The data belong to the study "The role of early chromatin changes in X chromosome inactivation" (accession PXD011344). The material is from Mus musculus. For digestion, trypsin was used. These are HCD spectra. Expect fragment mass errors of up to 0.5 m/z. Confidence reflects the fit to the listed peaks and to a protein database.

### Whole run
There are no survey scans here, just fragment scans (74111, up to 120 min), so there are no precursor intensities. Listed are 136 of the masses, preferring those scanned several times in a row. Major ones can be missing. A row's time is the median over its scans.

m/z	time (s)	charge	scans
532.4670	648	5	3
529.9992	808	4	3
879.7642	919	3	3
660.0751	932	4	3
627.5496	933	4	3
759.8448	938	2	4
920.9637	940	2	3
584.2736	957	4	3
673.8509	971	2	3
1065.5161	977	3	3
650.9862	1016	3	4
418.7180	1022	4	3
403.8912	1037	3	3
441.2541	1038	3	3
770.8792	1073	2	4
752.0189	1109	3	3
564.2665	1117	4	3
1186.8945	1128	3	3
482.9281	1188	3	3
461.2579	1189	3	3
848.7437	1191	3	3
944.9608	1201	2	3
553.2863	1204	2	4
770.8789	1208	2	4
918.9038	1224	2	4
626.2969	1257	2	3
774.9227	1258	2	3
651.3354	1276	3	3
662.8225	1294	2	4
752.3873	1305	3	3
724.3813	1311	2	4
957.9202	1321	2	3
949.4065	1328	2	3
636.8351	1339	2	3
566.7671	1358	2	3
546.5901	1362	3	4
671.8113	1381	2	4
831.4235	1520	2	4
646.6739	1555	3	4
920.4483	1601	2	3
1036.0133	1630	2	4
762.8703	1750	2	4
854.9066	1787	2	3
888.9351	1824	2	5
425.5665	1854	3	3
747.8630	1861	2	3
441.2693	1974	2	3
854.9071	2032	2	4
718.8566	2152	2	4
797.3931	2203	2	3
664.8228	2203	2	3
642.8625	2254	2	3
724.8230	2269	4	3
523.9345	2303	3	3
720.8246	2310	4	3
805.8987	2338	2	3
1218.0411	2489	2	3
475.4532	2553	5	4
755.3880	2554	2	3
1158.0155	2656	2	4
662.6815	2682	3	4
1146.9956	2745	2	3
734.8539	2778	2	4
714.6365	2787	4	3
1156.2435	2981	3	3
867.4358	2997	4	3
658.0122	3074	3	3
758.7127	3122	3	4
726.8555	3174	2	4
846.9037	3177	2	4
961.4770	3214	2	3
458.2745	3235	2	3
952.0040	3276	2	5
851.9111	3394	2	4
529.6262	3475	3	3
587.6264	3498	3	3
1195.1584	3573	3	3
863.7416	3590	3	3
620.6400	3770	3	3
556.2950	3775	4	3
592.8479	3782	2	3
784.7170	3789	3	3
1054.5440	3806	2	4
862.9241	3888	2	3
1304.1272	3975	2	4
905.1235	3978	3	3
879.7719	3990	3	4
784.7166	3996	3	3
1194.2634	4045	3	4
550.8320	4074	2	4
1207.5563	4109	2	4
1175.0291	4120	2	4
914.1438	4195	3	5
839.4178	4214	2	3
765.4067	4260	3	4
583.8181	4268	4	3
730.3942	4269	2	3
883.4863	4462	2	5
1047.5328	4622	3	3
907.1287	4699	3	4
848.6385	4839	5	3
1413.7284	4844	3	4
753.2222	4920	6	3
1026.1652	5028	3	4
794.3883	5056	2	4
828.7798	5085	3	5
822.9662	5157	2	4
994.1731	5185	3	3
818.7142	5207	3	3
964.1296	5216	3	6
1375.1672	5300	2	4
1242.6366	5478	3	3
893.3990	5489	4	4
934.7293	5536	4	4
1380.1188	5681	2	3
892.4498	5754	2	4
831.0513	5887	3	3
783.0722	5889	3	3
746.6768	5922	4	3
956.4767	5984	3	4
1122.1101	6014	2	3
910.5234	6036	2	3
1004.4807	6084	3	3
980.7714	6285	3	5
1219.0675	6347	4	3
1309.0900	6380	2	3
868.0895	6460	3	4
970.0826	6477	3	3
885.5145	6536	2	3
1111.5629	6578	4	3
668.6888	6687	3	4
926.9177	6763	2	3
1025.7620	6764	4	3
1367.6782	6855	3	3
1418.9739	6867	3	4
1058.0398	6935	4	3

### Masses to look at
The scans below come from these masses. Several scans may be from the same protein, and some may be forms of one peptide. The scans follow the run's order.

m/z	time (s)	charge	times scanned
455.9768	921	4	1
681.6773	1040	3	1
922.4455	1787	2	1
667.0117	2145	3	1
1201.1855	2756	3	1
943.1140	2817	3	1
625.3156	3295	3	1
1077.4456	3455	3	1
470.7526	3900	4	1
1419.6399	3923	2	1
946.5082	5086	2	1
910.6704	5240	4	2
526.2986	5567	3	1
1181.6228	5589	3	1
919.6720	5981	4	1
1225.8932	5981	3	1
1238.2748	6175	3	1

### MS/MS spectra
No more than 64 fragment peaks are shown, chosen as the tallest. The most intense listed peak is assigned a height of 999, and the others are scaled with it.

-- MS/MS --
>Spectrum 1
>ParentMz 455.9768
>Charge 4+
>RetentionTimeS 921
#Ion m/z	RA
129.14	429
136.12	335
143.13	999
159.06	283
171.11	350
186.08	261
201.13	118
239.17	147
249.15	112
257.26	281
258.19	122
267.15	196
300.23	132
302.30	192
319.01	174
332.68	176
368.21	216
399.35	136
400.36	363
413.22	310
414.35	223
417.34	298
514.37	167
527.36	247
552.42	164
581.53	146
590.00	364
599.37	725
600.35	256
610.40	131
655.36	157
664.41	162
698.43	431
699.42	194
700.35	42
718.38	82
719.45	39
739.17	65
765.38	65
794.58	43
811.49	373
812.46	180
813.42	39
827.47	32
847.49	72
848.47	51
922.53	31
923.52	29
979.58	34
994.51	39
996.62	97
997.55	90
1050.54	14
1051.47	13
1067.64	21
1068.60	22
Peptide: RIEQHYFEDWGKGR
Probability correct: 99%
From: Metaxin-2 (Mtx2, O88441)
Matched peaks: 129.14 is a1+ | 136.12 is imm. Y | 417.34 is y4+ | 159.06 is imm. W | 527.36 is b4+ | 302.30 is y5++ | 332.68 is b5++ | 552.42 is b8++ | 664.41 is b5+ | 399.35 is b3+ or y4-H2O+ | 718.38 is y6+ | 847.49 is y7+ | 719.45 is y6+ M+1 | 994.51 is y8+ | 827.47 is b6+

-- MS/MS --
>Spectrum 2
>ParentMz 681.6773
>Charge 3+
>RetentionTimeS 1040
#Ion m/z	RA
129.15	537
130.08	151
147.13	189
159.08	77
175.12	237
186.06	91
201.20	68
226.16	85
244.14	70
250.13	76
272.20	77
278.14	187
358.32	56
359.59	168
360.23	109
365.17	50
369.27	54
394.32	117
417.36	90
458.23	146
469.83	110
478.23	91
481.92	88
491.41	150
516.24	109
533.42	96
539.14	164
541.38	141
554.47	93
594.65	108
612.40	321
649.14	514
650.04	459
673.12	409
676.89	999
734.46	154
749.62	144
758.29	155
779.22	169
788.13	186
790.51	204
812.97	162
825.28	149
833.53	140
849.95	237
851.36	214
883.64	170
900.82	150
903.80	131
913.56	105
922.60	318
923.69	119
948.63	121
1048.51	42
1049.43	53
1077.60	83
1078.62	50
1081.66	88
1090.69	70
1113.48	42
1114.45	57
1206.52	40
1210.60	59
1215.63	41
Peptide: AKGHSLSDGLDEVQKAEMK
Probability correct: 99%
From: Metaxin-2 (Mtx2, O88441)
Matched peaks: 129.15 is y1-H2O+ or b3++ | 673.12 is y12-H2O++ | 922.60 is y17++ | 147.13 is y1+ | 278.14 is y2+ | 883.64 is b17++ | 539.14 is y9++ | 734.46 is y6+ | 825.28 is y15++ | 541.38 is b11++ | 833.53 is y7+ | 394.32 is b4+ | 360.23 is y9+++ | 913.56 is y17-H2O++ | 478.23 is y4+ | 417.36 is y7++ | 481.92 is y8++ | 1081.66 is b11+ | 1077.60 is y9+ | 1210.60 is b12+ | 1078.62 is y9+ M+1

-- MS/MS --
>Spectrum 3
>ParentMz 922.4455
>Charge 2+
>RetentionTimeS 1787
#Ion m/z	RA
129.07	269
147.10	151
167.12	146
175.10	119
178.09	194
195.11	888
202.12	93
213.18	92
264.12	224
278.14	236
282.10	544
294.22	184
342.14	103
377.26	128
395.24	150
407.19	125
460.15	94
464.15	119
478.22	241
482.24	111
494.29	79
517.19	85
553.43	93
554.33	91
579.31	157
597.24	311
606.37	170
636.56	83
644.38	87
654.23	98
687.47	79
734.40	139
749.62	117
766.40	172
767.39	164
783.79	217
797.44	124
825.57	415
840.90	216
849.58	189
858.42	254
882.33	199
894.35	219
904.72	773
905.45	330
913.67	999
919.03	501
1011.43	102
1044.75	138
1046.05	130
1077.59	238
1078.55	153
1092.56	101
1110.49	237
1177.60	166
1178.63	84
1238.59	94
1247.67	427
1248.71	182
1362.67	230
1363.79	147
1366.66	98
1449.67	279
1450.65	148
Against scan 2, this peptide measures about 199.13 Da lighter. Shared peaks include that scan's y1+, y2+, y4+, y6+, y9+ and y15++. Moved by the same mass: that scan's b4+ to 195.11 (b2+ here), b11+ to 882.33 (b9+ here), b12+ to 1011.43 (b10+ here).
Peptide: GHSLSDGLDEVQKAEMK
Probability correct: 99%
From: Metaxin-2 (Mtx2, O88441)
Matched peaks: 913.67 is prec-H2O++ | 195.11 is b2+ | 282.10 is b3+ | 1247.67 is y11+ | 825.57 is y15++ | 597.24 is b6+ | 1449.67 is y13+ | 129.07 is y1-H2O+ | 478.22 is y4+ | 1077.59 is y9+ | 1110.49 is b11+ | 278.14 is y2+ | 1362.67 is y12+ | 264.12 is b3-H2O+ | 882.33 is b9+ | 849.58 is b16++ | 1248.71 is y11+ M+1 | 606.37 is y5+ | 579.31 is b6-H2O+ | 1078.55 is y9+ M+1 | 147.10 is y1+ | 395.24 is b4+ | 1450.65 is y13+ M+1 | 1363.79 is y12+ M+1 | 167.12 is a2+ | 734.40 is y6+ | 377.26 is b4-H2O+ | 407.19 is y3+ | 464.15 is b5-H2O+ | 482.24 is b5+ | 1011.43 is b10+ | 1092.56 is b11-H2O+ | 654.23 is b7+ | 1366.66 is b13+ | 1238.59 is b12+

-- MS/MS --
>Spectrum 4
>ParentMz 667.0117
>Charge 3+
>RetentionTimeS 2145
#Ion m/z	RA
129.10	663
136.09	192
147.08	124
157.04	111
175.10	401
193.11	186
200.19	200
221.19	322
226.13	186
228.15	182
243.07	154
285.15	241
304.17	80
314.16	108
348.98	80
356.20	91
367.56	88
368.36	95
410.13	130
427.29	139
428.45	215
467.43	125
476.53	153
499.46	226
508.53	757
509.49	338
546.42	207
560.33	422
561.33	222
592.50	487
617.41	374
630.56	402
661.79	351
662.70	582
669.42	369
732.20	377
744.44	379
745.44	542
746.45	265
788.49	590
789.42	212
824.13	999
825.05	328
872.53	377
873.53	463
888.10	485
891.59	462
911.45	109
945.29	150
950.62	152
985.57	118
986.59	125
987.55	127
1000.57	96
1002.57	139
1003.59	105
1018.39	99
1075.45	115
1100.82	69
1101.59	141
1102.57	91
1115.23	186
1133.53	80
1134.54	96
Peptide: unknown

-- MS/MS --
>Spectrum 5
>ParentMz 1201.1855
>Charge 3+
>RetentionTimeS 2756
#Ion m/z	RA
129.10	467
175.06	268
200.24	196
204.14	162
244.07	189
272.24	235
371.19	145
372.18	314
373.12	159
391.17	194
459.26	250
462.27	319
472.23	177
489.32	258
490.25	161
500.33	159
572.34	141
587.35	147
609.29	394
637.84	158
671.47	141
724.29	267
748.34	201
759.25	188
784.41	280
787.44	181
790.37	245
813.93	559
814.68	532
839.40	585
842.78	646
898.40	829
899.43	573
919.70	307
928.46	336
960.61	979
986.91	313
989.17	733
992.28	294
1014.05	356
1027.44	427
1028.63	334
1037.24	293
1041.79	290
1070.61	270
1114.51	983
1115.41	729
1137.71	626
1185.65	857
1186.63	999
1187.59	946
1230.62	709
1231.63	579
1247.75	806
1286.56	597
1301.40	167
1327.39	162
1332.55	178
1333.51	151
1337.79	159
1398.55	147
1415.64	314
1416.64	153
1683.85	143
Peptide: TAAKSPDLSNQNSDQANEEWETASESSDFASER
Probability correct: 99%
From: Protein PRRC2A (Prrc2a, Q7TSC1)
Matched peaks: 1114.51 is y10+ | 1185.65 is y11+ | 898.40 is y8+ | 1115.41 is y10+ M+1 | 1286.56 is y12+ | 899.43 is y8+ M+1 | 814.68 is b16++ | 1027.44 is y9+ | 609.29 is y5+ | 1028.63 is y9+ M+1 | 462.27 is y4+ | 1415.64 is y13+ | 372.18 is b4+ | 784.41 is b8+ | 175.06 is y1+ | 724.29 is y6+ | 459.26 is b5+ | 391.17 is y3+ | 244.07 is b3+ | 1416.64 is y13+ M+1 | 1398.55 is y13-NH3+ | 671.47 is b7+

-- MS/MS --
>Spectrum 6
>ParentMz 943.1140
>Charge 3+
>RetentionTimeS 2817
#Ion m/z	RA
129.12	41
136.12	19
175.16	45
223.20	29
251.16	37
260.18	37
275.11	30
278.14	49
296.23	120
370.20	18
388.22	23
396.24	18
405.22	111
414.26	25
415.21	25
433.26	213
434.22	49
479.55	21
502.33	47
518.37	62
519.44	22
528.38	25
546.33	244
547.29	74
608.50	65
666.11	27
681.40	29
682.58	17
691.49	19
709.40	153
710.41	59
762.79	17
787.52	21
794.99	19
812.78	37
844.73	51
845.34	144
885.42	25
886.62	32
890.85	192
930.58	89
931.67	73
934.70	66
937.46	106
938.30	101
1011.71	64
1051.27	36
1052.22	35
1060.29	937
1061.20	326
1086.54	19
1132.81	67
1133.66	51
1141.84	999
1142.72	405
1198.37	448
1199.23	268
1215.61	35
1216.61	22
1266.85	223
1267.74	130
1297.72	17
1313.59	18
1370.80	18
Peptide: ASHHIYPYPSSQEDEEWLRPVMR
Probability correct: 99%
From: SWI/SNF complex subunit SMARCC1 (Smarcc1, P97496)
Matched peaks: 1141.84 is y18++ | 1060.29 is y17++ | 1198.37 is y19++ | 546.33 is b5+ | 1266.85 is y20++ | 433.26 is b4+ | 890.85 is y21+++ | 709.40 is b6+ | 296.23 is b3+ | 405.22 is y3+ or a4+ | 937.46 is prec-H2O+++ | 547.29 is b5+ M+1 | 608.50 is y9++ | 1011.71 is y16++ | 518.37 is a5+ | 710.41 is b6+ M+1 | 278.14 is b3-H2O+ | 434.22 is b4+ M+1 | 502.33 is y4+ | 175.16 is y1+ | 1215.61 is y9+ | 681.40 is a6+ | 666.11 is y10++ | 528.38 is b5-H2O+ | 388.22 is y3-NH3+ | 1216.61 is y9+ M+1 | 479.55 is y7++ | 136.12 is imm. Y

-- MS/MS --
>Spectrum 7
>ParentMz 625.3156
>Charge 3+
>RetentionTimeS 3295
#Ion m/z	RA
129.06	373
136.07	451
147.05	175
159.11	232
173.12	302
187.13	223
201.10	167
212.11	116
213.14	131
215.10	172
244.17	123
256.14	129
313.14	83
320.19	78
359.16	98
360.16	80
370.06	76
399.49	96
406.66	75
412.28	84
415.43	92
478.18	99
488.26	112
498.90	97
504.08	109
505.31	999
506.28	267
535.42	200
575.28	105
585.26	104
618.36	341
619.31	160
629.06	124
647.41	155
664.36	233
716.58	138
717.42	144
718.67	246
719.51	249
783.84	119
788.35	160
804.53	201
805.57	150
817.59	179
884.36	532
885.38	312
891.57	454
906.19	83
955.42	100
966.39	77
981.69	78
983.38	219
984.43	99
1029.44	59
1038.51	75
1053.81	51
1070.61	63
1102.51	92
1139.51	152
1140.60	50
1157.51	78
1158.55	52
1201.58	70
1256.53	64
Peptide: KYQDEYGVSSVIPNFK
Probability correct: 99%
From: E3 ubiquitin-protein ligase RNF138 (Rnf138, Q9CQE0)
Matched peaks: 505.31 is y4+ | 884.36 is b7+ | 891.57 is y8+ | 136.07 is imm. Y | 129.06 is y1-H2O+ | 618.36 is y5+ | 885.38 is b7+ M+1 | 506.28 is y4+ M+1 | 664.36 is b5+ | 983.38 is b8+ | 804.53 is y7+ | 535.42 is b4+ | 147.05 is y1+ | 619.31 is y5+ M+1 | 1139.51 is b10-H2O+ | 717.42 is y6+ | 629.06 is b11++ | 488.26 is y4-NH3+ | 984.43 is b8+ M+1 | 359.16 is y6++ | 1157.51 is b10+ | 966.39 is b8-NH3+ | 1256.53 is b11+ | 1070.61 is b9+ | 1158.55 is b10+ M+1 | 1140.60 is b10-H2O+ M+1

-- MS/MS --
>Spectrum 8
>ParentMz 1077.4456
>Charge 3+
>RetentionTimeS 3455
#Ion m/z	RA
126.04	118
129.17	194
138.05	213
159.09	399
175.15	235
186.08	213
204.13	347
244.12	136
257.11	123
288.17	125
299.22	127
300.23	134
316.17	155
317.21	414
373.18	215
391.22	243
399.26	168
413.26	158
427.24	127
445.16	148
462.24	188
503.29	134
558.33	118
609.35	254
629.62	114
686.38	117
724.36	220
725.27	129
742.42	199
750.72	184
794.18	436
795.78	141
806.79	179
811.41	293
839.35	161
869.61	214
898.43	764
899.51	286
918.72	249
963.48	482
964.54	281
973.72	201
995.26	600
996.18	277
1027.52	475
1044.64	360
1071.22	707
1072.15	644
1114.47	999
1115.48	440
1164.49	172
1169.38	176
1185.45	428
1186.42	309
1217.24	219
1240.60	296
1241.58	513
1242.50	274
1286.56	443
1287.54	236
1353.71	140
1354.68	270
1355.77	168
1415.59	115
Against scan 5, the neutral mass is about 371.22 Da lighter. Shared peaks include that scan's y5+, y6+, y8+, y9+, y10+, y11+, y12+ and y13+. Shifted by that mass: that scan's b7+ to 300.23 (b3+ here), b8+ to 413.26 (b4+ here).
Peptide: SPDLSNQNSDQANEEWETASESSDFASER
Probability correct: 99%
From: Protein PRRC2A (Prrc2a, Q7TSC1)
Matched peaks: 1114.47 is y10+ | 898.43 is y8+ | 1027.52 is y9+ | 1286.56 is y12+ | 1115.48 is y10+ M+1 | 1185.45 is y11+ | 159.09 is imm. W | 1240.60 is b12-NH3+ | 811.41 is y7+ | 899.51 is y8+ M+1 | 609.35 is y5+ | 391.22 is y3+ | 1287.54 is y12+ M+1 | 175.15 is y1+ | 724.36 is y6+ | 373.18 is y3-H2O+ | 742.42 is b7+ | 462.24 is y4+ | 750.72 is b14++ | 839.35 is b8-NH3+ | 413.26 is b4+ | 445.16 is y4-NH3+ | 300.23 is b3+ | 725.27 is y6+ M+1 | 1415.59 is y13+

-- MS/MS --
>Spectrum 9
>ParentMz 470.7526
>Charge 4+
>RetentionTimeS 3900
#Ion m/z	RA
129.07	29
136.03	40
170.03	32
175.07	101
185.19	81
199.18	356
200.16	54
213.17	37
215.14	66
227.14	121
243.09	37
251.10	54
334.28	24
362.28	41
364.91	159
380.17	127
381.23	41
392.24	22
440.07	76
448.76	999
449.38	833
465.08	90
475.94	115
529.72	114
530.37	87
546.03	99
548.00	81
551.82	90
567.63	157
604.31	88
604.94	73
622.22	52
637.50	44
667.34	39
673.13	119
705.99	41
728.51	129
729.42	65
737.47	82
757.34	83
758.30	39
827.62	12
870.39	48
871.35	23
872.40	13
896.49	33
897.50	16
Peptide: VVKAASQVLNSMWQYR
Probability correct: 90%
From: Catenin delta-2 (Ctnnd2, O35927)
Matched peaks: 448.76 is b9++ | 199.18 is b2+ | 380.17 is b4-H2O+ | 175.07 is y1+ | 870.39 is y6+ | 136.03 is imm. Y | 667.34 is b7-NH3+ | 896.49 is b9+ | 871.35 is y6+ M+1 | 897.50 is b9+ M+1

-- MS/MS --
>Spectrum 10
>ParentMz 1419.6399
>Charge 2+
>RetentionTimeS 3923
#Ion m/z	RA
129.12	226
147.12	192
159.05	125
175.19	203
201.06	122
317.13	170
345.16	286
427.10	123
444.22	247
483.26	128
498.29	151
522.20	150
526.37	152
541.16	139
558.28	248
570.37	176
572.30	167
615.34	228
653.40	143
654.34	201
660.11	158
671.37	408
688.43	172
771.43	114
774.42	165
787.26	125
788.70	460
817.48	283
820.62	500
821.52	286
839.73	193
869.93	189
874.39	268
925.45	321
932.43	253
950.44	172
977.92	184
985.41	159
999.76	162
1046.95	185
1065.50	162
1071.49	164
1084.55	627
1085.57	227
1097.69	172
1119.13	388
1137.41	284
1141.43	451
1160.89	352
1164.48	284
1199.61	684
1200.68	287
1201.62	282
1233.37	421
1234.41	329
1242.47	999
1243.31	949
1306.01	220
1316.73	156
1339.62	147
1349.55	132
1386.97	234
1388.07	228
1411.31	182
Peptide: STGVVNIPAAECLDEYEDDEAGQKER
Probability correct: 90%
From: PRKC apoptosis WT1 regulator protein (Pawr, Q925B0)
Matched peaks: 1084.55 is y19++ | 1141.43 is y20++ | 671.37 is b7+ | 345.16 is b4+ | 817.48 is y7+ | 932.43 is y8+ | 558.28 is b6+ | 444.22 is b5+ | 175.19 is y1+ | 654.34 is b7-NH3+ | 688.43 is y6+ | 317.13 is a4+ | 1339.62 is y11+ | 653.40 is b7-H2O+ | 541.16 is b6-NH3+

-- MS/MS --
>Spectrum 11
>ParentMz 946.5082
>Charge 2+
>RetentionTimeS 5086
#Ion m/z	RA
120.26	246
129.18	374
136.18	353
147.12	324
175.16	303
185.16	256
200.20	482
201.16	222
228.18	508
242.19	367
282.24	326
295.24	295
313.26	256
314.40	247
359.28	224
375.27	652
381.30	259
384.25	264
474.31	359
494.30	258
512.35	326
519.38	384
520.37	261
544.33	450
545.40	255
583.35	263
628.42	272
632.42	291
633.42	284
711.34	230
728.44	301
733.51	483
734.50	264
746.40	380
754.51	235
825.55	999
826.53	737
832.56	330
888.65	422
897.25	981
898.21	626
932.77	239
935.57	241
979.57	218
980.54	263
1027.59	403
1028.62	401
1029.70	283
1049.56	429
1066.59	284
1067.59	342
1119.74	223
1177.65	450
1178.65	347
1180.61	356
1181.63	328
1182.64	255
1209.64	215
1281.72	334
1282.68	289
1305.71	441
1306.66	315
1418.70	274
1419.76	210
Peptide: NIFVLQQNLTNITMSR
Probability correct: 98%
From: Exocyst complex component 4 (Exoc4, O35382)
Matched peaks: 825.55 is b7-H2O+ | 375.27 is b3+ | 228.18 is b2+ | 200.20 is a2+ | 1177.65 is y10+ | 1305.71 is y11+ | 1049.56 is y9+ | 474.31 is b4+ | 1178.65 is y10+ M+1 | 1306.66 is y11+ M+1 | 175.16 is y1+ | 1418.70 is y12+ | 494.30 is y4+ | 120.26 is imm. F | 935.57 is y8+ | 1419.76 is y12+ M+1

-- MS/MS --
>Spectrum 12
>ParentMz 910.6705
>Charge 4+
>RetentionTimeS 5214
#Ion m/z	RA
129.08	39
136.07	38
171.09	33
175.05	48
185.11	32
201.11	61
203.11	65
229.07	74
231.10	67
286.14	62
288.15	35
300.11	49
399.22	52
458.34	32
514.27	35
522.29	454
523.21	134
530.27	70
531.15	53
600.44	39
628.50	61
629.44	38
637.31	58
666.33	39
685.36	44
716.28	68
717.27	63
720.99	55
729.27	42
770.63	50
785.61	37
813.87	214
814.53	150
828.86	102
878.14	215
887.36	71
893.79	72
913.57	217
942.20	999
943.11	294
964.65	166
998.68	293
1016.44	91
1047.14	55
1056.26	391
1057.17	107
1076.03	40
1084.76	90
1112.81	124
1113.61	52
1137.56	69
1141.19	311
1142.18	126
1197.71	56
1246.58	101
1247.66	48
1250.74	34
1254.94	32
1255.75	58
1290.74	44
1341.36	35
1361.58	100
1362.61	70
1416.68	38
Peptide: TEPMAWNETADLGLDIGAQGEALGYRQDDPSYR
Probability correct: 99%
From: Catenin beta-1 (Ctnnb1, Q02248)
Matched peaks: 942.20 is y17++ | 522.29 is y4+ | 1056.26 is y19++ | 1141.19 is y21++ | 998.68 is y18++ or b19-H2O++ | 913.57 is y16++ | 878.14 is y15++ | 813.87 is y14++ | 523.21 is y4+ M+1 | 1112.81 is y20++ | 1246.58 is b11+ | 530.27 is b5+ | 716.28 is b6+ | 231.10 is b2+ | 203.11 is a2+ | 637.31 is y5+ | 1197.71 is y22++ | 720.99 is y12++ | 300.11 is a3+ | 1247.66 is b11+ M+1 | 175.05 is y1+ | 685.36 is y11++ | 1290.74 is y24++ | 600.44 is y9++ | 1416.68 is b13+ | 136.07 is imm. Y | 785.61 is y13++ | 1341.36 is y25++

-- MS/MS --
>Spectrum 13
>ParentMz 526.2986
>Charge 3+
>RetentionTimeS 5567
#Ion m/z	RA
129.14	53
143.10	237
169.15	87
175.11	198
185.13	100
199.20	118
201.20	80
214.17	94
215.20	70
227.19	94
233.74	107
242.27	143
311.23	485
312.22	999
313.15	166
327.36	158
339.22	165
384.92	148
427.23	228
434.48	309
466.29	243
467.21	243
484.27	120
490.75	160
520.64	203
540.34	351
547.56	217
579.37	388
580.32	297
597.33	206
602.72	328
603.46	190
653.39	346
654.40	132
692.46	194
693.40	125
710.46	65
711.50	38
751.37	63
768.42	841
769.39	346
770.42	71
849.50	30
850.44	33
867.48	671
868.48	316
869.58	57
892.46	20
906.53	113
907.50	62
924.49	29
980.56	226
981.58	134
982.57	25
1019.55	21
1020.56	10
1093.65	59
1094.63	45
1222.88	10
Peptide: QGGIQLLVDLLDHR
Probability correct: 99%
From: Catenin delta-2 (Ctnnd2, O35927)
Matched peaks: 312.22 is y2+ | 768.42 is y6+ | 867.48 is y7+ | 579.37 is b6-H2O+ | 540.34 is y4+ | 653.39 is y5+ | 769.39 is y6+ M+1 | 868.48 is y7+ M+1 | 434.48 is y7++ | 466.29 is b5-H2O+ | 467.21 is b5-NH3+ | 427.23 is y3+ | 980.56 is y8+ | 547.56 is y9++ | 597.33 is b6+ | 520.64 is prec-H2O+++ | 175.11 is y1+ | 692.46 is b7-H2O+ | 339.22 is b4-NH3+ | 490.75 is y8++ | 327.36 is y5++ | 384.92 is y6++ | 981.58 is y8+ M+1 | 654.40 is y5+ M+1 | 484.27 is b5+ | 906.53 is b9-H2O+ | 214.17 is y3++ | 169.15 is b2-NH3+ | 710.46 is b7+ | 751.37 is y6-NH3+ | 1093.65 is y9+ | 1094.63 is y9+ M+1 | 711.50 is b7+ M+1 | 850.44 is y7-NH3+ | 849.50 is y7-H2O+ | 924.49 is b9+ | 1019.55 is b10-H2O+

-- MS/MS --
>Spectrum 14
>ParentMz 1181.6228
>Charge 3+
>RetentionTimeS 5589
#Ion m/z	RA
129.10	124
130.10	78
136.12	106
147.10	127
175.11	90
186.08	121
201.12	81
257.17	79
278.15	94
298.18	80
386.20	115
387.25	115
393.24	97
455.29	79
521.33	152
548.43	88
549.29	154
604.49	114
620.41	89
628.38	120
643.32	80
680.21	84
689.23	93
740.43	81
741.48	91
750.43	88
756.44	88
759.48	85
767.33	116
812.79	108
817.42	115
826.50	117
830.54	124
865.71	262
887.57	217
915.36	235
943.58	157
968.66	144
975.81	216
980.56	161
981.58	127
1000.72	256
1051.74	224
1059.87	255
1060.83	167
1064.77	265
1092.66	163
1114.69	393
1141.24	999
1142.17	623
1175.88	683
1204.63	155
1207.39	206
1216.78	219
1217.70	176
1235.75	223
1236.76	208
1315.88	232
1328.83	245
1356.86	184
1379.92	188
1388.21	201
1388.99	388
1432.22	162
Peptide: ANAEYMSPSGKVPFIHVGNQVVSELGPIVQFVK as its M+1 isotope
Probability correct: 55%
Also possible: ANAEYMSPSGKVPFIHVGNQ(+0.98)VVSELGPIVQFVK - 15%; ANAEYMSPSGKVPFIHVGN(+0.98)QVVSELGPIVQFVK - 15%
From: Metaxin-2 (Mtx2, O88441)
Matched peaks for the leading candidate: 1064.77 is b20++ | 865.71 is b16++ | 1000.72 is y9+ | 915.36 is b17++ | 1315.88 is y12+ | 1235.75 is b12+ | 1216.78 is y11+ | 887.57 is y8+ | 975.81 is y18++ | 1236.76 is b12+ M+1 | 1207.39 is b23++ | 1356.86 is b26++ | 1217.70 is y11+ M+1 | 1432.22 is y27++ | 943.58 is b18++ | 549.29 is b5+ | 521.33 is y4+ or a5+ | 147.10 is y1+ | 129.10 is y1-H2O+ or b3++ | 830.54 is y7+ | 186.08 is b2+ | 767.33 is b7+ | 386.20 is b4+ | 136.12 is imm. Y | 393.24 is y3+ | 620.41 is y5+ | 750.43 is b7-NH3+ | 680.21 is b6+ | 740.43 is b14++ | 257.17 is b3+

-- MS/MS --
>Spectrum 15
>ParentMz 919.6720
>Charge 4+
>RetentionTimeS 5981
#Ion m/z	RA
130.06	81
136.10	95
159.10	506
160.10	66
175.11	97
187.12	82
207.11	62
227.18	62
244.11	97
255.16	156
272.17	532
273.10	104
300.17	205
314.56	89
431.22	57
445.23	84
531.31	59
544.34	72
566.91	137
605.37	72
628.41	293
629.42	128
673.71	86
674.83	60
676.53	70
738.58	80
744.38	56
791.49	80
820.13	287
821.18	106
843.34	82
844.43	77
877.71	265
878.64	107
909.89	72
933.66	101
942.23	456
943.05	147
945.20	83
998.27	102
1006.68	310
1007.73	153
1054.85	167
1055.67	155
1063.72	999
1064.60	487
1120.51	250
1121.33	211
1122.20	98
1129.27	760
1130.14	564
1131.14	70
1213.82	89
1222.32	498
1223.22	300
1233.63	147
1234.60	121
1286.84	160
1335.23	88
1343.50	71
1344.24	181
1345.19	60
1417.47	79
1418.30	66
Peptide: WILDTDVFNEWMNEEDYEVDENRKPVSFR
Probability correct: 99%
From: SWI/SNF complex subunit SMARCC1 (Smarcc1, P97496)
Matched peaks: 1063.72 is y17++ | 1129.27 is y18++ | 272.17 is a2+ | 159.10 is imm. W | 1222.32 is y19++ | 942.23 is y15++ | 1006.68 is y16++ | 628.41 is y15+++ | 820.13 is y13++ | 877.71 is y14++ | 300.17 is b2+ | 1286.84 is y20++ | 1233.63 is b10+ | 566.91 is y9++ | 1234.60 is b10+ M+1 | 175.11 is y1+ | 136.10 is imm. Y | 445.23 is y7++ | 945.20 is y22+++ | 843.34 is b7+ | 738.58 is y12++ | 1417.47 is y22++ | 605.37 is y5+ | 1343.50 is y21++ | 207.11 is b3++ | 744.38 is b6+

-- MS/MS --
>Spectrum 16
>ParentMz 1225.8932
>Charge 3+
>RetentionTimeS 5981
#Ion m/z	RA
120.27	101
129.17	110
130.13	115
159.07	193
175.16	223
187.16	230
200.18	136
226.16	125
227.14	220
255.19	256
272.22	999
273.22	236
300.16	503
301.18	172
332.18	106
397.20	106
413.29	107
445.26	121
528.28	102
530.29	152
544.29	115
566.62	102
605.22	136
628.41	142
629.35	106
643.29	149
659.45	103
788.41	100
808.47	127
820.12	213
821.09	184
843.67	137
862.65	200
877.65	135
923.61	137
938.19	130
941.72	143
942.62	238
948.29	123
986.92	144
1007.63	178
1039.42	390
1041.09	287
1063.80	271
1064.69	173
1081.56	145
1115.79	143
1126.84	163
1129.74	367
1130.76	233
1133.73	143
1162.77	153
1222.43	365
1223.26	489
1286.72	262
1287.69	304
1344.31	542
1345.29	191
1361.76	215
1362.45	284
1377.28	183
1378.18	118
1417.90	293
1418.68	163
The same neutral mass as scan 15, at another charge and at about the same time. Recurring here: that scan's y5+, y7++, y13++, y14++, y15+++, y17++, y19++ and y20++.
Peptide: WILDTDVFNEWMNEEDYEVDENRKPVSFR
Probability correct: 99%
From: SWI/SNF complex subunit SMARCC1 (Smarcc1, P97496)
Matched peaks: 272.22 is a2+ | 300.16 is b2+ | 1222.43 is y19++ | 1063.80 is y17++ | 1286.72 is y20++ | 175.16 is y1+ | 820.12 is y13++ | 159.07 is imm. W | 628.41 is y15+++ | 605.22 is y5+ | 877.65 is y14++ | 445.26 is y7++ | 413.29 is b3+ | 528.28 is b4+ | 120.27 is imm. F

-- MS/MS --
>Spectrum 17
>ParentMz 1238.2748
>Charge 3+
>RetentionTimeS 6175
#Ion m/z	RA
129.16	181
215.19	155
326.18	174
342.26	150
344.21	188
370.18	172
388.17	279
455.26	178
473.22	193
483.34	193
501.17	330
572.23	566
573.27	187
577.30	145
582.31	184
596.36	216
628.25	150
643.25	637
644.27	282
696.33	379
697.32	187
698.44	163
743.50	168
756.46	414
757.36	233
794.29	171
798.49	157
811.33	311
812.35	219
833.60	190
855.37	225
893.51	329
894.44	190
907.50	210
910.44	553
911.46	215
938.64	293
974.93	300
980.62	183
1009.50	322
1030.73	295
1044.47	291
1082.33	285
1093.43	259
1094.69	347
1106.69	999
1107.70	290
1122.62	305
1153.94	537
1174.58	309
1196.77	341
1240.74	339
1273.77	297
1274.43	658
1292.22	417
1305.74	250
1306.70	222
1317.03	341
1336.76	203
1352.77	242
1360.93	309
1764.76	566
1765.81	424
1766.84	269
Peptide: no confident match

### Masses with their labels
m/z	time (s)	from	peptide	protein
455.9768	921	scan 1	RIEQHYFEDWGKGR	Mtx2
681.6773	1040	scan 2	AKGHSLSDGLDEVQKAEMK	Mtx2
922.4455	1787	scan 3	GHSLSDGLDEVQKAEMK	Mtx2
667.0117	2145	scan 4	unlabelled	-
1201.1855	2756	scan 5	TAAKSPDLSNQNSDQANEEWETASESSDFASER	Prrc2a
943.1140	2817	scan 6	ASHHIYPYPSSQEDEEWLRPVMR	Smarcc1
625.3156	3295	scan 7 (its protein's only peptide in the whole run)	KYQDEYGVSSVIPNFK	Rnf138 (rests on one peptide)
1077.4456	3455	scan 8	SPDLSNQNSDQANEEWETASESSDFASER	Prrc2a
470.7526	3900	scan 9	VVKAASQVLNSMWQYR	Ctnnd2
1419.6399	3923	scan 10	STGVVNIPAAECLDEYEDDEAGQKER	Pawr
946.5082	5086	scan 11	NIFVLQQNLTNITMSR	Exoc4
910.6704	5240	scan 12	TEPMAWNETADLGLDIGAQGEALGYRQDDPSYR	Ctnnb1
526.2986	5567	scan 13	QGGIQLLVDLLDHR	Ctnnd2
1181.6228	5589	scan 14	ANAEYMSPSGKVPFIHVGNQVVSELGPIVQFVK as its M+1 isotope (modification uncertain)	Mtx2
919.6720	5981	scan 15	WILDTDVFNEWMNEEDYEVDENRKPVSFR	Smarcc1
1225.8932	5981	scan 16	WILDTDVFNEWMNEEDYEVDENRKPVSFR	Smarcc1
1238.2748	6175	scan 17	unlabelled	-

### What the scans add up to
- Scans 1, 2, 3 and 14: 4 peptides of Metaxin-2 (Mtx2, O88441). These scans cover residues 61-112 and 248-261 of its 263 residues.
- Scans 5 and 8: 2 peptides of Protein PRRC2A (Prrc2a, Q7TSC1). These scans cover residues 1298-1330 of its 2158 residues.
- Scans 6, 15 and 16: 2 peptides of SWI/SNF complex subunit SMARCC1 (Smarcc1, P97496). These scans cover residues 201-223 and 268-296 of its 1104 residues.
- Scans 9 and 13: 2 peptides of Catenin delta-2 (Ctnnd2, O35927). These scans cover residues 588-601 and 1027-1042 of its 1247 residues.